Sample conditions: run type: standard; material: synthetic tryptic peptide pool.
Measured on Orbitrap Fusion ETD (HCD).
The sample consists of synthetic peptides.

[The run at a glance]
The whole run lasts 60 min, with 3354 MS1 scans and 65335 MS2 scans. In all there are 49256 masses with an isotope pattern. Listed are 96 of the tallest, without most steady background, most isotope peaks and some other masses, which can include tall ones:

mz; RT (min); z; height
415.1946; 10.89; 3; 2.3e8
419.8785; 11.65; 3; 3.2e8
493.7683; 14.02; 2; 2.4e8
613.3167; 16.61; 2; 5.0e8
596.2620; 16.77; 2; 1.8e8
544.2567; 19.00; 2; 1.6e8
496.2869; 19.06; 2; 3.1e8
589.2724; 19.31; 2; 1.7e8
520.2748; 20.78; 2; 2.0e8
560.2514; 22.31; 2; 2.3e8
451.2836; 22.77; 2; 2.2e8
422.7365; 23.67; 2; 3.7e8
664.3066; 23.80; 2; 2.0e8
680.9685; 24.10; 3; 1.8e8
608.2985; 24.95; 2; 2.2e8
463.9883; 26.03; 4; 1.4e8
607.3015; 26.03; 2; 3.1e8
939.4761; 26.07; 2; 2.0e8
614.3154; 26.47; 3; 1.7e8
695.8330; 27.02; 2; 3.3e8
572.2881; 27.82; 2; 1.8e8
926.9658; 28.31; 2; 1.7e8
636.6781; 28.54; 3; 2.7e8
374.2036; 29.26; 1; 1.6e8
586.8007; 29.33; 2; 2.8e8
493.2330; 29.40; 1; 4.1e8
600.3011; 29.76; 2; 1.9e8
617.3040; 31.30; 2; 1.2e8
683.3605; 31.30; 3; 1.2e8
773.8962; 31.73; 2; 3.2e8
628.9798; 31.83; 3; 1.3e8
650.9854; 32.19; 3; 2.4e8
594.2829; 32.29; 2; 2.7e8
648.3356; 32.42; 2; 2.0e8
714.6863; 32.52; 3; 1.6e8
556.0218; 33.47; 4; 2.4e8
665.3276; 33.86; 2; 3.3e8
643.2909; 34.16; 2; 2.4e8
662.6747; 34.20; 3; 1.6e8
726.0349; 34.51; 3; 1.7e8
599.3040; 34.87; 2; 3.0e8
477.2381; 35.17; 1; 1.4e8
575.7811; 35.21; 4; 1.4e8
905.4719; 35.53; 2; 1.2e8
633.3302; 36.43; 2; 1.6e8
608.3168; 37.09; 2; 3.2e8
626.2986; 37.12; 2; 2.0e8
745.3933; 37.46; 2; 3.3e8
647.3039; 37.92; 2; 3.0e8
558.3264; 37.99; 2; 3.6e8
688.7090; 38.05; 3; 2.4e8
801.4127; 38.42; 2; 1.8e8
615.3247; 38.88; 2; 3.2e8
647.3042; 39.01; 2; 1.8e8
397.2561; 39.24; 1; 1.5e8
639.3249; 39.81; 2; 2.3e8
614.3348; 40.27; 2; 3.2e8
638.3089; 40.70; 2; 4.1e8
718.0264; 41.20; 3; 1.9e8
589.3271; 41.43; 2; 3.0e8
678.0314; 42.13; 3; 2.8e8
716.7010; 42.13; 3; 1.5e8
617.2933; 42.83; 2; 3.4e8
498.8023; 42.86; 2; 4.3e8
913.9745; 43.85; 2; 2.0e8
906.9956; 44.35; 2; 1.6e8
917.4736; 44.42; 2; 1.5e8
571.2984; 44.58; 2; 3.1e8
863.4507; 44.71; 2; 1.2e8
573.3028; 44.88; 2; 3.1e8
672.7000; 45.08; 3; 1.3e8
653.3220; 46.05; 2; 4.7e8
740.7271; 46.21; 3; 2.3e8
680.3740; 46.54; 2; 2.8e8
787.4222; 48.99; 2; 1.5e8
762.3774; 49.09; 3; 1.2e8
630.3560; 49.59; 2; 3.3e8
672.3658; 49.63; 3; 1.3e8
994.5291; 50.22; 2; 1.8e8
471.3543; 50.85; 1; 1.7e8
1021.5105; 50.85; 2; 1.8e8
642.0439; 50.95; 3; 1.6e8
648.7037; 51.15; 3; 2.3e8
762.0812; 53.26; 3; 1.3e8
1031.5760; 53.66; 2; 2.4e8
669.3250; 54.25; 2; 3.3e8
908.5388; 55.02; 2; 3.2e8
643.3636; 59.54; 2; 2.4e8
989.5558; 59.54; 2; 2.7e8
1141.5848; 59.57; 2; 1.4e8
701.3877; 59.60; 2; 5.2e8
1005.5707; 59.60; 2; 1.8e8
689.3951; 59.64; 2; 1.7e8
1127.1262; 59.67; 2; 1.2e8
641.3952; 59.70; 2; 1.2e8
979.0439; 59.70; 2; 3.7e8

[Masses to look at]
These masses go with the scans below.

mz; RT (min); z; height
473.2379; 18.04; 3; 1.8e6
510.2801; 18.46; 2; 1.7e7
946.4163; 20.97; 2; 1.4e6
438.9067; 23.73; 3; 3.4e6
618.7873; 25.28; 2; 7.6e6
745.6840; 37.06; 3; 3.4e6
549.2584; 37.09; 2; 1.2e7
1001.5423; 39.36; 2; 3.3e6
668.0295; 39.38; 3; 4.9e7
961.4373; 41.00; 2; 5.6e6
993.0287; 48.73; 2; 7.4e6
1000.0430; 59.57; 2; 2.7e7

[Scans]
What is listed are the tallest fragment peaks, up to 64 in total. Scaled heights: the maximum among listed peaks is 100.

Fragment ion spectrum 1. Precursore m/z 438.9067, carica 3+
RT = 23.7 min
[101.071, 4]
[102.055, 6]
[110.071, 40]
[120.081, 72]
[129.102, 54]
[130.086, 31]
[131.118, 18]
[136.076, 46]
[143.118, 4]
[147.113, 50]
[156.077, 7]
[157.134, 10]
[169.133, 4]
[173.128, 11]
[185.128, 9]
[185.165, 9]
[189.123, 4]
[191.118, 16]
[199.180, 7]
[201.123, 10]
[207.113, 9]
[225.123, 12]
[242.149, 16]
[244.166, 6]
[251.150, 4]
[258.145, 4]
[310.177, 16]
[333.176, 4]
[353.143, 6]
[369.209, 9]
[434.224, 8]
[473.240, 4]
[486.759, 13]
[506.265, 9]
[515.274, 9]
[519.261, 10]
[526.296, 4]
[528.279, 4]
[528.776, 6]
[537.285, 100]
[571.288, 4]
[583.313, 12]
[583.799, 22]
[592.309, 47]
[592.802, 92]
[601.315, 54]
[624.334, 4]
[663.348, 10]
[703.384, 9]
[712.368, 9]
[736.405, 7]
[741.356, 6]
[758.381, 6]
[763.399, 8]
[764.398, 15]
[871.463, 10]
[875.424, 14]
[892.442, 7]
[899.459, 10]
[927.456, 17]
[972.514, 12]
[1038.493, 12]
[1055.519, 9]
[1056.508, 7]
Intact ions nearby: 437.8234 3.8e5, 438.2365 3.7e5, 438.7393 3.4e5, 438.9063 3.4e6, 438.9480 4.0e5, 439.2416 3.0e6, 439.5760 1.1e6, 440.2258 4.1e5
Suggested sequence: IQTTIREYYK
Confidence: 99%
Runners-up: none
Peak assignments:
[101.071, 4] (imm Q)
[102.055, 6] (imm E)
[110.071, 40] (n/a)
[120.081, 72] (n/a)
[129.102, 54] (y1-H2O)
[130.086, 31] (y1-NH3)
[131.118, 18] (n/a)
[136.076, 46] (imm Y)
[143.118, 4] (n/a)
[147.113, 50] (y1)
[156.077, 7] (n/a)
[157.134, 10] (n/a)
[169.133, 4] (n/a)
[173.128, 11] (n/a)
[185.128, 9] (n/a)
[185.165, 9] (n/a)
[189.123, 4] (n/a)
[191.118, 16] (n/a)
[199.180, 7] (n/a)
[201.123, 10] (n/a)
[207.113, 9] (n/a)
[225.123, 12] (b2-NH3)
[242.149, 16] (b2)
[244.166, 6] (n/a)
[251.150, 4] (n/a)
[258.145, 4] (n/a)
[310.177, 16] (y2)
[333.176, 4] (n/a)
[353.143, 6] (n/a)
[369.209, 9] (n/a)
[434.224, 8] (n/a)
[473.240, 4] (y3)
[486.759, 13] (y7^2)
[506.265, 9] (n/a)
[515.274, 9] (n/a)
[519.261, 10] (n/a)
[526.296, 4] (n/a)
[528.279, 4] (y8-H2O^2)
[528.776, 6] (y8-NH3^2)
[537.285, 100] (y8^2)
[571.288, 4] (n/a)
[583.313, 12] (n/a)
[583.799, 22] (n/a)
[592.309, 47] (y9-H2O^2)
[592.802, 92] (y9-NH3^2)
[601.315, 54] (y9^2)
[624.334, 4] (n/a)
[663.348, 10] (n/a)
[703.384, 9] (n/a)
[712.368, 9] (n/a)
[736.405, 7] (n/a)
[741.356, 6] (y5-NH3)
[758.381, 6] (y5)
[763.399, 8] (n/a)
[764.398, 15] (n/a)
[871.463, 10] (y6)
[875.424, 14] (n/a)
[892.442, 7] (n/a)
[899.459, 10] (n/a)
[927.456, 17] (n/a)
[972.514, 12] (y7)
[1038.493, 12] (n/a)
[1055.519, 9] (n/a)
[1056.508, 7] (n/a)

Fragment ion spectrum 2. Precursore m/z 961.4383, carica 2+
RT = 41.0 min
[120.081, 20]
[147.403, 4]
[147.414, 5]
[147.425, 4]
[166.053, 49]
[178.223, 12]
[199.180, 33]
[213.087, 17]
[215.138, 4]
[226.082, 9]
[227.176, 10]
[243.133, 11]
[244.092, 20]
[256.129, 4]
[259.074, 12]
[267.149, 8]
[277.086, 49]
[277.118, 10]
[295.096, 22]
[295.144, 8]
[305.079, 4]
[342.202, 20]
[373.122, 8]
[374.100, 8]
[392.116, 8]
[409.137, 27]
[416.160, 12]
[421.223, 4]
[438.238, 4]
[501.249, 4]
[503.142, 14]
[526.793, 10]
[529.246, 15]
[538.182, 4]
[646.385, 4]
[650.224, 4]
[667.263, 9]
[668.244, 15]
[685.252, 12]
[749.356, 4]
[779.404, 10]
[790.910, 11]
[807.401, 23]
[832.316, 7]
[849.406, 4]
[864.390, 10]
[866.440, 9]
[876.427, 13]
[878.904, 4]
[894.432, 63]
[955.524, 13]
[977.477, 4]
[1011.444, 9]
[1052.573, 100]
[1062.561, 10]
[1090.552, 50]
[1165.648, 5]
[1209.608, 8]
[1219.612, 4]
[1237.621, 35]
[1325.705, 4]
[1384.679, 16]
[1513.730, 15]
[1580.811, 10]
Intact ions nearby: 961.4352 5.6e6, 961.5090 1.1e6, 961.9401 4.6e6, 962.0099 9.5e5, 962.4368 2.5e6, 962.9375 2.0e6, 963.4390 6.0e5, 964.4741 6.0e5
Suggested sequence: IIDVNDHSPVFFENEM(ox)
Confidence: 99%
Runners-up: none
Peak assignments:
[120.081, 20] (imm F)
[147.403, 4] (n/a)
[147.414, 5] (n/a)
[147.425, 4] (n/a)
[166.053, 49] (y1)
[178.223, 12] (n/a)
[199.180, 33] (a2)
[213.087, 17] (n/a)
[215.138, 4] (n/a)
[226.082, 9] (internal EN-H2O)
[227.176, 10] (b2)
[243.133, 11] (n/a)
[244.092, 20] (internal EN)
[256.129, 4] (n/a)
[259.074, 12] (n/a)
[267.149, 8] (internal FF-CO)
[277.086, 49] (y2-H2O)
[277.118, 10] (internal FE)
[295.096, 22] (y2)
[295.144, 8] (internal FF)
[305.079, 4] (n/a)
[342.202, 20] (b3)
[373.122, 8] (n/a)
[374.100, 8] (n/a)
[392.116, 8] (y3-NH3)
[409.137, 27] (y3)
[416.160, 12] (n/a)
[421.223, 4] (internal HSPV)
[438.238, 4] (n/a)
[501.249, 4] (n/a)
[503.142, 14] (n/a)
[526.793, 10] (n/a)
[529.246, 15] (n/a)
[538.182, 4] (y4)
[646.385, 4] (n/a)
[650.224, 4] (n/a)
[667.263, 9] (n/a)
[668.244, 15] (n/a)
[685.252, 12] (y5)
[749.356, 4] (n/a)
[779.404, 10] (a7)
[790.910, 11] (n/a)
[807.401, 23] (b7)
[832.316, 7] (y6)
[849.406, 4] (n/a)
[864.390, 10] (n/a)
[866.440, 9] (a8)
[876.427, 13] (b8-H2O)
[878.904, 4] (b15^2)
[894.432, 63] (b8)
[955.524, 13] (n/a)
[977.477, 4] (n/a)
[1011.444, 9] (n/a)
[1052.573, 100] (n/a)
[1062.561, 10] (a10)
[1090.552, 50] (b10)
[1165.648, 5] (n/a)
[1209.608, 8] (n/a)
[1219.612, 4] (b11-H2O)
[1237.621, 35] (b11)
[1325.705, 4] (n/a)
[1384.679, 16] (b12)
[1513.730, 15] (b13)
[1580.811, 10] (n/a)

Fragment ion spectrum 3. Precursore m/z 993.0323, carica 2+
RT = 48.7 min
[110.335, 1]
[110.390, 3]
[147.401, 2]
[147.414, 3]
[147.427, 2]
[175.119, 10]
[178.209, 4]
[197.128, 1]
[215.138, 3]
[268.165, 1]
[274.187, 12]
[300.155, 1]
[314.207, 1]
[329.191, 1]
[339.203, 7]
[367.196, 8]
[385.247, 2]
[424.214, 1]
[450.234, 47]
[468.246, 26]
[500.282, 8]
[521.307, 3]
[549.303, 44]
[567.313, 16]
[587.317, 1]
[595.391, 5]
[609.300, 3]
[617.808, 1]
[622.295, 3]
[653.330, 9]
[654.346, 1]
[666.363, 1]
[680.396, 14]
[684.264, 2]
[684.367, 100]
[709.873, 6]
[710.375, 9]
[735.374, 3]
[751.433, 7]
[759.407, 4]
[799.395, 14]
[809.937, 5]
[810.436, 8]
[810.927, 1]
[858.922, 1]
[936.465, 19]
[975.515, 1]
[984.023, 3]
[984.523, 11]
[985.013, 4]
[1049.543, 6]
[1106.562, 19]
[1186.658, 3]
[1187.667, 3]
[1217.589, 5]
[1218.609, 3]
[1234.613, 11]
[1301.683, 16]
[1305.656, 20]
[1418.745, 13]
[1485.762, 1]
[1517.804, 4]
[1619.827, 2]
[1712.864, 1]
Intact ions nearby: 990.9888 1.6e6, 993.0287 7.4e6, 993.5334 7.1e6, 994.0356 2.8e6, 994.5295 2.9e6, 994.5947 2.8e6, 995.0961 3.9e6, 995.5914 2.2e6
Suggested sequence: (pyro)-QAALTVLAQGLHDPSPEVR
Confidence: 99%
Runners-up: none
Peak assignments:
[110.335, 1] (n/a)
[110.390, 3] (n/a)
[147.401, 2] (n/a)
[147.414, 3] (n/a)
[147.427, 2] (n/a)
[175.119, 10] (y1)
[178.209, 4] (n/a)
[197.128, 1] (internal LT-H2O)
[215.138, 3] (internal LT)
[268.165, 1] (n/a)
[274.187, 12] (y2)
[300.155, 1] (n/a)
[314.207, 1] (internal LTV)
[329.191, 1] (n/a)
[339.203, 7] (a4)
[367.196, 8] (b4)
[385.247, 2] (internal ALTV)
[424.214, 1] (n/a)
[450.234, 47] (b5-H2O)
[468.246, 26] (b5)
[500.282, 8] (y4)
[521.307, 3] (n/a)
[549.303, 44] (b6-H2O)
[567.313, 16] (b6)
[587.317, 1] (y5)
[595.391, 5] (n/a)
[609.300, 3] (y11-NH3^2)
[617.808, 1] (y11^2)
[622.295, 3] (n/a)
[653.330, 9] (y12^2)
[654.346, 1] (n/a)
[666.363, 1] (y6-H2O)
[680.396, 14] (b7)
[684.264, 2] (n/a)
[684.367, 100] (y6)
[709.873, 6] (y13^2)
[710.375, 9] (y13^2 M+1)
[735.374, 3] (n/a)
[751.433, 7] (b8)
[759.407, 4] (y14^2)
[799.395, 14] (y7)
[809.937, 5] (y15^2)
[810.436, 8] (y15^2 M+1)
[810.927, 1] (y15^2 M+2)
[858.922, 1] (n/a)
[936.465, 19] (n/a)
[975.515, 1] (n/a)
[984.023, 3] (prec-H2O^2)
[984.523, 11] (prec-NH3^2)
[985.013, 4] (prec-NH3^2 M+1)
[1049.543, 6] (y9)
[1106.562, 19] (y10)
[1186.658, 3] (b12)
[1187.667, 3] (b12 M+1)
[1217.589, 5] (y11-NH3)
[1218.609, 3] (y11-NH3 M+1)
[1234.613, 11] (y11)
[1301.683, 16] (b13)
[1305.656, 20] (y12)
[1418.745, 13] (y13)
[1485.762, 1] (b15)
[1517.804, 4] (y14)
[1619.827, 2] (n/a)
[1712.864, 1] (n/a)

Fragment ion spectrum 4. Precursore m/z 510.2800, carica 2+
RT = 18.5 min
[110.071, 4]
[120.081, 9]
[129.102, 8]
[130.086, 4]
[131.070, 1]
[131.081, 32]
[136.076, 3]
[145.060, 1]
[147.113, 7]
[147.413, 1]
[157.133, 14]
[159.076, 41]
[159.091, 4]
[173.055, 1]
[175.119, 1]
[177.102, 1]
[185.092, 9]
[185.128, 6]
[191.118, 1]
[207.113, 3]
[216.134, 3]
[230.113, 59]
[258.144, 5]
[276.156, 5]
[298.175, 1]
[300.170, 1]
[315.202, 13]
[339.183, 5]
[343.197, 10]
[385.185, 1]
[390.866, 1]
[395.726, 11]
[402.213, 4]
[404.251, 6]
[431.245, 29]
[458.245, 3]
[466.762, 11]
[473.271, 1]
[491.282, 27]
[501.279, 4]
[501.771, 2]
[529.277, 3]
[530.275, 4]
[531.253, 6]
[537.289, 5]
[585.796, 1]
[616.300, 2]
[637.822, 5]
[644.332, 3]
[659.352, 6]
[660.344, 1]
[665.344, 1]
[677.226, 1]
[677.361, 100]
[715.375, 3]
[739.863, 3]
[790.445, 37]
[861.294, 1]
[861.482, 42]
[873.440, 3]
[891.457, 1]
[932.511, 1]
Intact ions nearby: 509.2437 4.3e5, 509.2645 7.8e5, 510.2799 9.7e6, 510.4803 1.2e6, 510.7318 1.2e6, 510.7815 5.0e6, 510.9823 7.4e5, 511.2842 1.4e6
Suggested sequence: SAAIWSKEK
Confidence: 99%
Runners-up: none
Peak assignments:
[110.071, 4] (n/a)
[120.081, 9] (n/a)
[129.102, 8] (y1-H2O)
[130.086, 4] (y1-NH3)
[131.070, 1] (n/a)
[131.081, 32] (a2)
[136.076, 3] (n/a)
[145.060, 1] (n/a)
[147.113, 7] (y1)
[147.413, 1] (n/a)
[157.133, 14] (internal AI-CO)
[159.076, 41] (b2)
[159.091, 4] (imm W)
[173.055, 1] (n/a)
[175.119, 1] (n/a)
[177.102, 1] (n/a)
[185.092, 9] (n/a)
[185.128, 6] (internal AI)
[191.118, 1] (n/a)
[207.113, 3] (n/a)
[216.134, 3] (internal SK)
[230.113, 59] (b3)
[258.144, 5] (y2-H2O)
[276.156, 5] (y2)
[298.175, 1] (n/a)
[300.170, 1] (internal IW)
[315.202, 13] (a4)
[339.183, 5] (y5^2)
[343.197, 10] (b4)
[385.185, 1] (n/a)
[390.866, 1] (n/a)
[395.726, 11] (y6^2)
[402.213, 4] (internal WSK)
[404.251, 6] (y3)
[431.245, 29] (y7^2)
[458.245, 3] (y8-NH3^2)
[466.762, 11] (y8^2)
[473.271, 1] (y4-H2O)
[491.282, 27] (y4)
[501.279, 4] (prec-H2O^2)
[501.771, 2] (prec-NH3^2)
[529.277, 3] (b5)
[530.275, 4] (n/a)
[531.253, 6] (internal WSKE)
[537.289, 5] (n/a)
[585.796, 1] (n/a)
[616.300, 2] (n/a)
[637.822, 5] (n/a)
[644.332, 3] (n/a)
[659.352, 6] (y5-H2O)
[660.344, 1] (y5-H2O M+1)
[665.344, 1] (n/a)
[677.226, 1] (n/a)
[677.361, 100] (y5)
[715.375, 3] (n/a)
[739.863, 3] (n/a)
[790.445, 37] (y6)
[861.294, 1] (n/a)
[861.482, 42] (y7)
[873.440, 3] (b8)
[891.457, 1] (n/a)
[932.511, 1] (y8)

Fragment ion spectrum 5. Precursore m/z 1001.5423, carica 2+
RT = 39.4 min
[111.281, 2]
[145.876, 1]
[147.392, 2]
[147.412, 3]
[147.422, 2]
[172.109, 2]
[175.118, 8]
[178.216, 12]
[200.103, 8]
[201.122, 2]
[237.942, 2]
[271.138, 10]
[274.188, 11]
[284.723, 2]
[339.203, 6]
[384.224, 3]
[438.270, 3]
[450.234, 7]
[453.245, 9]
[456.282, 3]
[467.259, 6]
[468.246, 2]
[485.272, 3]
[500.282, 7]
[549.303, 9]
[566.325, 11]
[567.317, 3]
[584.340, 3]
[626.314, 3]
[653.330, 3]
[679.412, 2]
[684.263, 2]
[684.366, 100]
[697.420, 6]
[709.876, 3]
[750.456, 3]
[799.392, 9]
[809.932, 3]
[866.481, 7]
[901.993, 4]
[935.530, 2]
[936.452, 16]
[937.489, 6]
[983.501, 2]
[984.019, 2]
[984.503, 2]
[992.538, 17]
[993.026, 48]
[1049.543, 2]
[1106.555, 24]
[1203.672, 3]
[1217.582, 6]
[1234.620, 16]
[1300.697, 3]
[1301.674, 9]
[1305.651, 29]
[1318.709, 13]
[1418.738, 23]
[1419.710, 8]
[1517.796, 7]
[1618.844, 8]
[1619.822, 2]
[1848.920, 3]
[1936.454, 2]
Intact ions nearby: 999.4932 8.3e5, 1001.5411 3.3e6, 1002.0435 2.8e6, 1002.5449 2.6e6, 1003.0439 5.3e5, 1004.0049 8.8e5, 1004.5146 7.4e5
Relative to scan 3, this peptide measures about 17.02 Da heavier. Recurring here: that scan's y10, y11, y12, y12^2, y13, y13^2, y14 and y15^2. Moved by the same mass: that scan's b4 to 384.224, b5 to 485.272, b6 to 584.340, b7 to 697.420, b12 to 1203.672.
Suggested sequence: QAALTVLAQGLHDPSPEVR
Confidence: 99%
Runners-up: none
Peak assignments:
[111.281, 2] (n/a)
[145.876, 1] (n/a)
[147.392, 2] (n/a)
[147.412, 3] (n/a)
[147.422, 2] (n/a)
[172.109, 2] (a2)
[175.118, 8] (y1)
[178.216, 12] (n/a)
[200.103, 8] (b2)
[201.122, 2] (internal TV)
[237.942, 2] (n/a)
[271.138, 10] (b3)
[274.188, 11] (y2)
[284.723, 2] (n/a)
[339.203, 6] (n/a)
[384.224, 3] (b4)
[438.270, 3] (n/a)
[450.234, 7] (n/a)
[453.245, 9] (n/a)
[456.282, 3] (n/a)
[467.259, 6] (b5-H2O)
[468.246, 2] (b5-NH3)
[485.272, 3] (b5)
[500.282, 7] (y4)
[549.303, 9] (n/a)
[566.325, 11] (b6-H2O)
[567.317, 3] (b6-NH3)
[584.340, 3] (b6)
[626.314, 3] (n/a)
[653.330, 3] (y12^2)
[679.412, 2] (b7-H2O)
[684.263, 2] (n/a)
[684.366, 100] (y6)
[697.420, 6] (b7)
[709.876, 3] (y13^2)
[750.456, 3] (b8-H2O)
[799.392, 9] (y7)
[809.932, 3] (y15^2)
[866.481, 7] (y16^2)
[901.993, 4] (y17^2)
[935.530, 2] (b10-H2O)
[936.452, 16] (y8)
[937.489, 6] (n/a)
[983.501, 2] (n/a)
[984.019, 2] (n/a)
[984.503, 2] (n/a)
[992.538, 17] (prec-H2O^2)
[993.026, 48] (prec-NH3^2)
[1049.543, 2] (y9)
[1106.555, 24] (y10)
[1203.672, 3] (b12)
[1217.582, 6] (y11-NH3)
[1234.620, 16] (y11)
[1300.697, 3] (b13-H2O)
[1301.674, 9] (b13-NH3)
[1305.651, 29] (y12)
[1318.709, 13] (b13)
[1418.738, 23] (y13)
[1419.710, 8] (n/a)
[1517.796, 7] (y14)
[1618.844, 8] (y15)
[1619.822, 2] (y15 M+1)
[1848.920, 3] (n/a)
[1936.454, 2] (n/a)

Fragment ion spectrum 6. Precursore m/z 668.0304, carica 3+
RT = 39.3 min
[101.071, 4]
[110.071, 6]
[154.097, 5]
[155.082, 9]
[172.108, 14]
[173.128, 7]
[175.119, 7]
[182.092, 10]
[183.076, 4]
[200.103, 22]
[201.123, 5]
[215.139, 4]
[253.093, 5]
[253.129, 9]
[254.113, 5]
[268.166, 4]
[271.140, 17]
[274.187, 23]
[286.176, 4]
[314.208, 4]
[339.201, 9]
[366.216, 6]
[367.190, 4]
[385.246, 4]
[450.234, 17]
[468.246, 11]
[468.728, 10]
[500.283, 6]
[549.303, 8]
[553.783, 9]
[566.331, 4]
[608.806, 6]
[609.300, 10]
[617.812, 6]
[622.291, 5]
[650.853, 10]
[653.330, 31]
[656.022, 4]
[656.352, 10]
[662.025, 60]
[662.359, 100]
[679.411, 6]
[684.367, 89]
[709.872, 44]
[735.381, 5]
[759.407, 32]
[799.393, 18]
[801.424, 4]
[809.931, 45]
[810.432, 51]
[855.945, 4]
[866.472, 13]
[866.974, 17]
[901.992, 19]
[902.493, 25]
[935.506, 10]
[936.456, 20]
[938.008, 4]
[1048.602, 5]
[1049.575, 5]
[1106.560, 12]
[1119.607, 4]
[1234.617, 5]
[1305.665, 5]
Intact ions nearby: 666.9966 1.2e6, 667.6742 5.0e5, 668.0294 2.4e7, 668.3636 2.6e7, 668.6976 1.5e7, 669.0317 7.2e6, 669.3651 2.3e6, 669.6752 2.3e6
The same neutral mass as scan 5, at another charge and at about the same time. Recurring here: scan 5's y10, y11, y12, y12^2, y13^2, y15^2, y16^2 and y17^2.
Suggested sequence: QAALTVLAQGLHDPSPEVR
Confidence: 99%
Runners-up: none
Peak assignments:
[101.071, 4] (a1)
[110.071, 6] (imm H)
[154.097, 5] (n/a)
[155.082, 9] (n/a)
[172.108, 14] (a2)
[173.128, 7] (internal TV-CO)
[175.119, 7] (y1)
[182.092, 10] (b2-H2O)
[183.076, 4] (b2-NH3)
[200.103, 22] (b2)
[201.123, 5] (internal TV)
[215.139, 4] (internal LT)
[253.093, 5] (internal HD)
[253.129, 9] (b3-H2O)
[254.113, 5] (b3-NH3)
[268.166, 4] (internal ALT-H2O)
[271.140, 17] (b3)
[274.187, 23] (y2)
[286.176, 4] (internal ALT)
[314.208, 4] (internal LTV)
[339.201, 9] (n/a)
[366.216, 6] (b4-H2O)
[367.190, 4] (n/a)
[385.246, 4] (internal ALTV)
[450.234, 17] (n/a)
[468.246, 11] (b5-NH3)
[468.728, 10] (y8^2)
[500.283, 6] (y4)
[549.303, 8] (n/a)
[553.783, 9] (y10^2)
[566.331, 4] (b6-H2O)
[608.806, 6] (y11-H2O^2)
[609.300, 10] (y11-NH3^2)
[617.812, 6] (y11^2)
[622.291, 5] (n/a)
[650.853, 10] (b13-H2O^2)
[653.330, 31] (y12^2)
[656.022, 4] (n/a)
[656.352, 10] (n/a)
[662.025, 60] (prec-H2O^3)
[662.359, 100] (prec-NH3^3)
[679.411, 6] (b7-H2O)
[684.367, 89] (y6)
[709.872, 44] (y13^2)
[735.381, 5] (n/a)
[759.407, 32] (y14^2)
[799.393, 18] (y7)
[801.424, 4] (y15-NH3^2)
[809.931, 45] (y15^2)
[810.432, 51] (y15^2 M+1)
[855.945, 4] (b17-H2O^2)
[866.472, 13] (y16^2)
[866.974, 17] (y16^2 M+1)
[901.992, 19] (y17^2)
[902.493, 25] (y17^2 M+1)
[935.506, 10] (n/a)
[936.456, 20] (y8)
[938.008, 4] (n/a)
[1048.602, 5] (n/a)
[1049.575, 5] (n/a)
[1106.560, 12] (y10)
[1119.607, 4] (n/a)
[1234.617, 5] (y11)
[1305.665, 5] (y12)

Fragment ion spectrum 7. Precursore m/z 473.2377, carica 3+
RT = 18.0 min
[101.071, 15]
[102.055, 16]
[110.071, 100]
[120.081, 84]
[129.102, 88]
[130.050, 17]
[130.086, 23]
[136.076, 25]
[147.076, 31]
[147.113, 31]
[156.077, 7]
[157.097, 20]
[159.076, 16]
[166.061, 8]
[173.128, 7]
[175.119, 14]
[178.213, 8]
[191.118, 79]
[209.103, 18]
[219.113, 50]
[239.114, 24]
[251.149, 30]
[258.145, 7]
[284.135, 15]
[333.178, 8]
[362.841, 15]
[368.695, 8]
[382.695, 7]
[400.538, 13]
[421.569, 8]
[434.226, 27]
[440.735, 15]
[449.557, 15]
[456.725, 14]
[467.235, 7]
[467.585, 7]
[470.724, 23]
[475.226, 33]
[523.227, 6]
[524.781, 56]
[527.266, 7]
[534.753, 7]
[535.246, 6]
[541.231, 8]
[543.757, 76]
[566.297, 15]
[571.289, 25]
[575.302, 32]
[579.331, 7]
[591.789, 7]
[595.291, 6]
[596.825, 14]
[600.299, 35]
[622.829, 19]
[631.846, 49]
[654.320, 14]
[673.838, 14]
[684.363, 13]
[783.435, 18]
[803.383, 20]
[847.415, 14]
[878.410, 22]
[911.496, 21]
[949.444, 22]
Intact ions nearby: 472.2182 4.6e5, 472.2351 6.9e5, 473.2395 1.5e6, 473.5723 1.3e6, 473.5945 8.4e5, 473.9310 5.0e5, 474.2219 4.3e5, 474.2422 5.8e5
Suggested sequence: AFIHASHLQEHQ
Confidence: 99%
Runners-up: none
Peak assignments:
[101.071, 15] (imm Q)
[102.055, 16] (imm E)
[110.071, 100] (imm H)
[120.081, 84] (imm F)
[129.102, 88] (n/a)
[130.050, 17] (y1-NH3)
[130.086, 23] (n/a)
[136.076, 25] (n/a)
[147.076, 31] (y1)
[147.113, 31] (n/a)
[156.077, 7] (n/a)
[157.097, 20] (n/a)
[159.076, 16] (internal AS)
[166.061, 8] (n/a)
[173.128, 7] (n/a)
[175.119, 14] (n/a)
[178.213, 8] (n/a)
[191.118, 79] (a2)
[209.103, 18] (internal HA)
[219.113, 50] (b2)
[239.114, 24] (n/a)
[251.149, 30] (internal IH)
[258.145, 7] (n/a)
[284.135, 15] (y2)
[333.178, 8] (n/a)
[362.841, 15] (y9^3)
[368.695, 8] (n/a)
[382.695, 7] (b7^2)
[400.538, 13] (y10^3)
[421.569, 8] (n/a)
[434.226, 27] (n/a)
[440.735, 15] (n/a)
[449.557, 15] (y11^3)
[456.725, 14] (n/a)
[467.235, 7] (prec-H2O^3)
[467.585, 7] (n/a)
[470.724, 23] (n/a)
[475.226, 33] (y8^2)
[523.227, 6] (y4-H2O)
[524.781, 56] (n/a)
[527.266, 7] (n/a)
[534.753, 7] (y9-H2O^2)
[535.246, 6] (y9-NH3^2)
[541.231, 8] (y4)
[543.757, 76] (y9^2)
[566.297, 15] (n/a)
[571.289, 25] (n/a)
[575.302, 32] (n/a)
[579.331, 7] (n/a)
[591.789, 7] (y10-NH3^2)
[595.291, 6] (n/a)
[596.825, 14] (n/a)
[600.299, 35] (y10^2)
[622.829, 19] (n/a)
[631.846, 49] (n/a)
[654.320, 14] (y5)
[673.838, 14] (y11^2)
[684.363, 13] (n/a)
[783.435, 18] (n/a)
[803.383, 20] (n/a)
[847.415, 14] (n/a)
[878.410, 22] (y7)
[911.496, 21] (n/a)
[949.444, 22] (y8)

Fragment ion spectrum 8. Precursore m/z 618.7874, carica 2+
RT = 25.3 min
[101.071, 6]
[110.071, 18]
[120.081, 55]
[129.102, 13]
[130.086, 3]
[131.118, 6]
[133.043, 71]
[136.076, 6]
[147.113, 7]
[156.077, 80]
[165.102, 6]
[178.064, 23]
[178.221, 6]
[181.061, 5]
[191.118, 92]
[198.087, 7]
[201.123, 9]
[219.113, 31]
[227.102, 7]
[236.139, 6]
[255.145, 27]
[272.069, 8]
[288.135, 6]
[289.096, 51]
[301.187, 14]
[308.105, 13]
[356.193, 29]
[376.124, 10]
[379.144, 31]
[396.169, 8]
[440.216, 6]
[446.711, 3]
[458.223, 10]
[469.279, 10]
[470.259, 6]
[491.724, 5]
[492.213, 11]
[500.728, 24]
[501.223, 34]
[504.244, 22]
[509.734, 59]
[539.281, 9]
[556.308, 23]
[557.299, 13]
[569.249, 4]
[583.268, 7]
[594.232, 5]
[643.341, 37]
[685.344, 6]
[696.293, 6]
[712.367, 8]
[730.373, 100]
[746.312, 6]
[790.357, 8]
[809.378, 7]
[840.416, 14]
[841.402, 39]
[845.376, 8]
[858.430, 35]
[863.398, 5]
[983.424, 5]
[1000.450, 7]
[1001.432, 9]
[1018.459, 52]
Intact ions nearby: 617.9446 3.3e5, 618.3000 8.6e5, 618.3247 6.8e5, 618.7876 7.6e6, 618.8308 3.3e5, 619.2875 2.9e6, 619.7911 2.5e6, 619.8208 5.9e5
Suggested sequence: AFC(cam)QSSSLTVH
Confidence: 99%
Runners-up: none
Peak assignments:
[101.071, 6] (imm Q)
[110.071, 18] (imm H)
[120.081, 55] (imm F)
[129.102, 13] (n/a)
[130.086, 3] (n/a)
[131.118, 6] (n/a)
[133.043, 71] (imm C(cam))
[136.076, 6] (n/a)
[147.113, 7] (n/a)
[156.077, 80] (y1)
[165.102, 6] (n/a)
[178.064, 23] (n/a)
[178.221, 6] (n/a)
[181.061, 5] (n/a)
[191.118, 92] (a2)
[198.087, 7] (n/a)
[201.123, 9] (internal SL)
[219.113, 31] (b2)
[227.102, 7] (n/a)
[236.139, 6] (n/a)
[255.145, 27] (y2)
[272.069, 8] (n/a)
[288.135, 6] (n/a)
[289.096, 51] (internal C(cam)Q)
[301.187, 14] (n/a)
[308.105, 13] (internal FC(cam))
[356.193, 29] (y3)
[376.124, 10] (internal C(cam)QS)
[379.144, 31] (b3)
[396.169, 8] (n/a)
[440.216, 6] (n/a)
[446.711, 3] (n/a)
[458.223, 10] (n/a)
[469.279, 10] (y4)
[470.259, 6] (n/a)
[491.724, 5] (n/a)
[492.213, 11] (n/a)
[500.728, 24] (y9-H2O^2)
[501.223, 34] (y9-NH3^2)
[504.244, 22] (n/a)
[509.734, 59] (y9^2)
[539.281, 9] (n/a)
[556.308, 23] (y5)
[557.299, 13] (n/a)
[569.249, 4] (n/a)
[583.268, 7] (y10^2)
[594.232, 5] (b5)
[643.341, 37] (y6)
[685.344, 6] (n/a)
[696.293, 6] (n/a)
[712.367, 8] (y7-H2O)
[730.373, 100] (y7)
[746.312, 6] (n/a)
[790.357, 8] (n/a)
[809.378, 7] (n/a)
[840.416, 14] (y8-H2O)
[841.402, 39] (y8-NH3)
[845.376, 8] (n/a)
[858.430, 35] (y8)
[863.398, 5] (n/a)
[983.424, 5] (n/a)
[1000.450, 7] (y9-H2O)
[1001.432, 9] (y9-NH3)
[1018.459, 52] (y9)

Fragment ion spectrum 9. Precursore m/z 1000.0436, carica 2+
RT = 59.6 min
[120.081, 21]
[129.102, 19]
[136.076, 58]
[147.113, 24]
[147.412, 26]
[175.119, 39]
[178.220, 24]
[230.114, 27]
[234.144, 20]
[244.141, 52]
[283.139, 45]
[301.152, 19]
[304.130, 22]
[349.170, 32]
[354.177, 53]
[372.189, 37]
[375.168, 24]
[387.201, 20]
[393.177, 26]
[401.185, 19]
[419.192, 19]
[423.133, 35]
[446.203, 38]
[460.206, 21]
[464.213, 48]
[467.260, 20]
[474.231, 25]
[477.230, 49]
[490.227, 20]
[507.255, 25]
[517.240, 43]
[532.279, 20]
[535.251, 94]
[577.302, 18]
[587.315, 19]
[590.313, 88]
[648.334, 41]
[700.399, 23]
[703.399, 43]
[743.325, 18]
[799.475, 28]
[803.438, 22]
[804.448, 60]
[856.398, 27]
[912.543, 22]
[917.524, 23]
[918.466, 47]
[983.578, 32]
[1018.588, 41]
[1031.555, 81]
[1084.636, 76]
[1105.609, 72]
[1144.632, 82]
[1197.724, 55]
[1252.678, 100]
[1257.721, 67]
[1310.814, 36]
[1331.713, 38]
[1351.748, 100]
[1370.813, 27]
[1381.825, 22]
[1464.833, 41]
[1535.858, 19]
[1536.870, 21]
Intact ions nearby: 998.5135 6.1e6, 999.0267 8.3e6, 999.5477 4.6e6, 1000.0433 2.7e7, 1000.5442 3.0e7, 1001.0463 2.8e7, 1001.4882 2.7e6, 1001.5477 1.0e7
Suggested sequence: AAYSAAIVFSTLTLLQDSK
Confidence: 99%
Runners-up: none
Peak assignments:
[120.081, 21] (imm F)
[129.102, 19] (y1-H2O)
[136.076, 58] (imm Y)
[147.113, 24] (y1)
[147.412, 26] (n/a)
[175.119, 39] (n/a)
[178.220, 24] (n/a)
[230.114, 27] (internal SAA)
[234.144, 20] (y2)
[244.141, 52] (n/a)
[283.139, 45] (n/a)
[301.152, 19] (n/a)
[304.130, 22] (n/a)
[349.170, 32] (y3)
[354.177, 53] (n/a)
[372.189, 37] (n/a)
[375.168, 24] (b4-H2O)
[387.201, 20] (n/a)
[393.177, 26] (b4)
[401.185, 19] (n/a)
[419.192, 19] (n/a)
[423.133, 35] (n/a)
[446.203, 38] (b5-H2O)
[460.206, 21] (y4-NH3)
[464.213, 48] (b5)
[467.260, 20] (n/a)
[474.231, 25] (n/a)
[477.230, 49] (y4)
[490.227, 20] (n/a)
[507.255, 25] (a6)
[517.240, 43] (b6-H2O)
[532.279, 20] (n/a)
[535.251, 94] (b6)
[577.302, 18] (n/a)
[587.315, 19] (n/a)
[590.313, 88] (y5)
[648.334, 41] (b7)
[700.399, 23] (n/a)
[703.399, 43] (y6)
[743.325, 18] (n/a)
[799.475, 28] (n/a)
[803.438, 22] (n/a)
[804.448, 60] (y7)
[856.398, 27] (n/a)
[912.543, 22] (n/a)
[917.524, 23] (y8)
[918.466, 47] (n/a)
[983.578, 32] (n/a)
[1018.588, 41] (y9)
[1031.555, 81] (n/a)
[1084.636, 76] (n/a)
[1105.609, 72] (y10)
[1144.632, 82] (n/a)
[1197.724, 55] (n/a)
[1252.678, 100] (y11)
[1257.721, 67] (n/a)
[1310.814, 36] (n/a)
[1331.713, 38] (n/a)
[1351.748, 100] (y12)
[1370.813, 27] (n/a)
[1381.825, 22] (n/a)
[1464.833, 41] (y13)
[1535.858, 19] (y14)
[1536.870, 21] (y14 M+1)

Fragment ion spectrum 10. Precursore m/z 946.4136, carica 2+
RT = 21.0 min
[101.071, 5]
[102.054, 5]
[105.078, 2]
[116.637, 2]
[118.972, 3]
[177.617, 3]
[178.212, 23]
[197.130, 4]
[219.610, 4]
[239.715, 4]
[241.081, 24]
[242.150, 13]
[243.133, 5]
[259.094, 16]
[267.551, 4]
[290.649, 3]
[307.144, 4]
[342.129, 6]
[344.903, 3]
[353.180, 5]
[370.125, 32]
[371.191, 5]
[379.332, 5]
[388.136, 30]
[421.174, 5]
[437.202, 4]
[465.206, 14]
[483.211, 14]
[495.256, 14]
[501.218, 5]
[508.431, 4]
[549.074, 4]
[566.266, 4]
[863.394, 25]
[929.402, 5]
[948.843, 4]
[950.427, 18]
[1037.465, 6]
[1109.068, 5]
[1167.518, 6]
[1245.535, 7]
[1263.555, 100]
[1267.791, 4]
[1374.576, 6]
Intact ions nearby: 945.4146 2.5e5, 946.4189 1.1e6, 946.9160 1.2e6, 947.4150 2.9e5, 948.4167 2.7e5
Suggested sequence: EEELQPESSPAETSAC(cam)K
Confidence: 99%
Runners-up: none
Peak assignments:
[101.071, 5] (imm Q)
[102.054, 5] (a1)
[105.078, 2] (n/a)
[116.637, 2] (n/a)
[118.972, 3] (n/a)
[177.617, 3] (n/a)
[178.212, 23] (n/a)
[197.130, 4] (n/a)
[219.610, 4] (n/a)
[239.715, 4] (n/a)
[241.081, 24] (b2-H2O)
[242.150, 13] (internal LQ)
[243.133, 5] (internal EL)
[259.094, 16] (b2)
[267.551, 4] (n/a)
[290.649, 3] (n/a)
[307.144, 4] (y2)
[342.129, 6] (n/a)
[344.903, 3] (n/a)
[353.180, 5] (internal ELQ-H2O)
[370.125, 32] (b3-H2O)
[371.191, 5] (internal ELQ)
[379.332, 5] (n/a)
[388.136, 30] (b3)
[421.174, 5] (n/a)
[437.202, 4] (n/a)
[465.206, 14] (y4)
[483.211, 14] (b4-H2O)
[495.256, 14] (n/a)
[501.218, 5] (b4)
[508.431, 4] (n/a)
[549.074, 4] (n/a)
[566.266, 4] (y5)
[863.394, 25] (y8)
[929.402, 5] (n/a)
[948.843, 4] (n/a)
[950.427, 18] (y9)
[1037.465, 6] (y10)
[1109.068, 5] (n/a)
[1167.518, 6] (n/a)
[1245.535, 7] (y12-H2O)
[1263.555, 100] (y12)
[1267.791, 4] (n/a)
[1374.576, 6] (y13-NH3)

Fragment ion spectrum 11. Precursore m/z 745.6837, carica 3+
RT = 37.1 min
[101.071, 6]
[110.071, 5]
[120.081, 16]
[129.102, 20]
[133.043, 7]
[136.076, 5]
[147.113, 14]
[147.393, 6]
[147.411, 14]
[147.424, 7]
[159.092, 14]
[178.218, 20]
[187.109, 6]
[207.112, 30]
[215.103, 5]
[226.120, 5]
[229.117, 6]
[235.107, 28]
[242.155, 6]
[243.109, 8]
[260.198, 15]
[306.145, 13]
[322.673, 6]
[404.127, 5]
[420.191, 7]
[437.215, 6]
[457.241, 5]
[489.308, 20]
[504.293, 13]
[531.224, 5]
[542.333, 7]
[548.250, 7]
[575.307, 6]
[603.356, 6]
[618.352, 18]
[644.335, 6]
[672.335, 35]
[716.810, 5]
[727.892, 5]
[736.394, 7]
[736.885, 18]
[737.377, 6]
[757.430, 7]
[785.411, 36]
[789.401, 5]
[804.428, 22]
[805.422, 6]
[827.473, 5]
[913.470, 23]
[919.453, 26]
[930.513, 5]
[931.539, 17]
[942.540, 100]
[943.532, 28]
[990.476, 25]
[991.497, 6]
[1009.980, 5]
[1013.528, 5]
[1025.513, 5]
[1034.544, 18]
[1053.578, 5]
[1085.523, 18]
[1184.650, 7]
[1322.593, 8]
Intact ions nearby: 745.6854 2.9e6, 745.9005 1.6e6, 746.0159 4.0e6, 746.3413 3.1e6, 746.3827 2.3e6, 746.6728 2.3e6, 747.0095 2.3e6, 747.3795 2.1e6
Suggested sequence: TDERGILQGDC(cam)ADWETQLK
Confidence: 99%
Runners-up: none
Peak assignments:
[101.071, 6] (imm Q)
[110.071, 5] (n/a)
[120.081, 16] (n/a)
[129.102, 20] (y1-H2O)
[133.043, 7] (imm C(cam))
[136.076, 5] (n/a)
[147.113, 14] (y1)
[147.393, 6] (n/a)
[147.411, 14] (n/a)
[147.424, 7] (n/a)
[159.092, 14] (imm W)
[178.218, 20] (n/a)
[187.109, 6] (n/a)
[207.112, 30] (n/a)
[215.103, 5] (n/a)
[226.120, 5] (n/a)
[229.117, 6] (n/a)
[235.107, 28] (n/a)
[242.155, 6] (n/a)
[243.109, 8] (b4-NH3^2)
[260.198, 15] (y2)
[306.145, 13] (n/a)
[322.673, 6] (n/a)
[404.127, 5] (internal GDC(cam)A)
[420.191, 7] (n/a)
[437.215, 6] (n/a)
[457.241, 5] (b8^2)
[489.308, 20] (y4)
[504.293, 13] (n/a)
[531.224, 5] (n/a)
[542.333, 7] (n/a)
[548.250, 7] (n/a)
[575.307, 6] (n/a)
[603.356, 6] (n/a)
[618.352, 18] (y5)
[644.335, 6] (a6)
[672.335, 35] (b6)
[716.810, 5] (y12-H2O^2)
[727.892, 5] (n/a)
[736.394, 7] (n/a)
[736.885, 18] (n/a)
[737.377, 6] (n/a)
[757.430, 7] (a7)
[785.411, 36] (b7)
[789.401, 5] (n/a)
[804.428, 22] (y6)
[805.422, 6] (y6 M+1)
[827.473, 5] (n/a)
[913.470, 23] (b8)
[919.453, 26] (y7)
[930.513, 5] (n/a)
[931.539, 17] (n/a)
[942.540, 100] (n/a)
[943.532, 28] (n/a)
[990.476, 25] (y8)
[991.497, 6] (n/a)
[1009.980, 5] (y17^2)
[1013.528, 5] (n/a)
[1025.513, 5] (n/a)
[1034.544, 18] (n/a)
[1053.578, 5] (n/a)
[1085.523, 18] (b10)
[1184.650, 7] (n/a)
[1322.593, 8] (y11)

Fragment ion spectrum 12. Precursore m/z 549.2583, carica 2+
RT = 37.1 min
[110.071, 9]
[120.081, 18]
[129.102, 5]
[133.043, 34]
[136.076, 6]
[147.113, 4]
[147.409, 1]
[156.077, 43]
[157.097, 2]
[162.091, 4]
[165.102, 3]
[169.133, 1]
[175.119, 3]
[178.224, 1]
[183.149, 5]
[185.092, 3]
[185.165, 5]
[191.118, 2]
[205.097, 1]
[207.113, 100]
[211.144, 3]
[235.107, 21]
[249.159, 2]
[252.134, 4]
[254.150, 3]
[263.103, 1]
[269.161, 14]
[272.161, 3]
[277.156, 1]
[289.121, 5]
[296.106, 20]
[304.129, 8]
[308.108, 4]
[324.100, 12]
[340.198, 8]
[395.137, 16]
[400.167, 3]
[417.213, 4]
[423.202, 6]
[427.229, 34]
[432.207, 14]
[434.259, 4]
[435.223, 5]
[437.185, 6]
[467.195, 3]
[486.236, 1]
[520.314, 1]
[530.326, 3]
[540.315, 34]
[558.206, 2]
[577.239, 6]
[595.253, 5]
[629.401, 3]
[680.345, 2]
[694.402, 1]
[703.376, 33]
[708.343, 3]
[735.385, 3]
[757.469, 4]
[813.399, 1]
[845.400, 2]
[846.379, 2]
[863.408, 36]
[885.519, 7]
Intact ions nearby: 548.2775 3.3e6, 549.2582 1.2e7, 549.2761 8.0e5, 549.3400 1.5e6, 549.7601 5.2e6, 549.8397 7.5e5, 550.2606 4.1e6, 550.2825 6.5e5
Suggested sequence: SFC(cam)YISALH
Confidence: 99%
Runners-up: none
Peak assignments:
[110.071, 9] (imm H)
[120.081, 18] (imm F)
[129.102, 5] (n/a)
[133.043, 34] (imm C(cam))
[136.076, 6] (imm Y)
[147.113, 4] (n/a)
[147.409, 1] (n/a)
[156.077, 43] (y1)
[157.097, 2] (n/a)
[162.091, 4] (n/a)
[165.102, 3] (n/a)
[169.133, 1] (n/a)
[175.119, 3] (n/a)
[178.224, 1] (n/a)
[183.149, 5] (n/a)
[185.092, 3] (n/a)
[185.165, 5] (n/a)
[191.118, 2] (n/a)
[205.097, 1] (n/a)
[207.113, 100] (a2)
[211.144, 3] (n/a)
[235.107, 21] (b2)
[249.159, 2] (internal YI-CO)
[252.134, 4] (n/a)
[254.150, 3] (internal ISA-H2O)
[263.103, 1] (n/a)
[269.161, 14] (y2)
[272.161, 3] (internal ISA)
[277.156, 1] (internal YI)
[289.121, 5] (n/a)
[296.106, 20] (internal C(cam)Y-CO)
[304.129, 8] (n/a)
[308.108, 4] (internal FC(cam))
[324.100, 12] (internal C(cam)Y)
[340.198, 8] (y3)
[395.137, 16] (b3)
[400.167, 3] (n/a)
[417.213, 4] (n/a)
[423.202, 6] (y7-H2O^2)
[427.229, 34] (y4)
[432.207, 14] (y7^2)
[434.259, 4] (n/a)
[435.223, 5] (internal YISA)
[437.185, 6] (internal C(cam)YI)
[467.195, 3] (n/a)
[486.236, 1] (n/a)
[520.314, 1] (n/a)
[530.326, 3] (n/a)
[540.315, 34] (y5)
[558.206, 2] (b4)
[577.239, 6] (n/a)
[595.253, 5] (n/a)
[629.401, 3] (n/a)
[680.345, 2] (n/a)
[694.402, 1] (n/a)
[703.376, 33] (y6)
[708.343, 3] (n/a)
[735.385, 3] (n/a)
[757.469, 4] (n/a)
[813.399, 1] (n/a)
[845.400, 2] (y7-H2O)
[846.379, 2] (n/a)
[863.408, 36] (y7)
[885.519, 7] (n/a)

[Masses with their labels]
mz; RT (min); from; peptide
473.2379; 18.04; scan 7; AFIHASHLQEHQ
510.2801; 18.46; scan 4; SAAIWSKEK
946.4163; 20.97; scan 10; EEELQPESSPAETSAC(cam)K
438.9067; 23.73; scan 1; IQTTIREYYK
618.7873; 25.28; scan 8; AFC(cam)QSSSLTVH
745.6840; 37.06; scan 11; TDERGILQGDC(cam)ADWETQLK
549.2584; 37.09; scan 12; SFC(cam)YISALH
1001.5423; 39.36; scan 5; QAALTVLAQGLHDPSPEVR
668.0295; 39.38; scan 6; QAALTVLAQGLHDPSPEVR
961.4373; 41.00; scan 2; IIDVNDHSPVFFENEM(ox)
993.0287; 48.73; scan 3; (pyro)-QAALTVLAQGLHDPSPEVR
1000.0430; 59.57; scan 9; AAYSAAIVFSTLTLLQDSK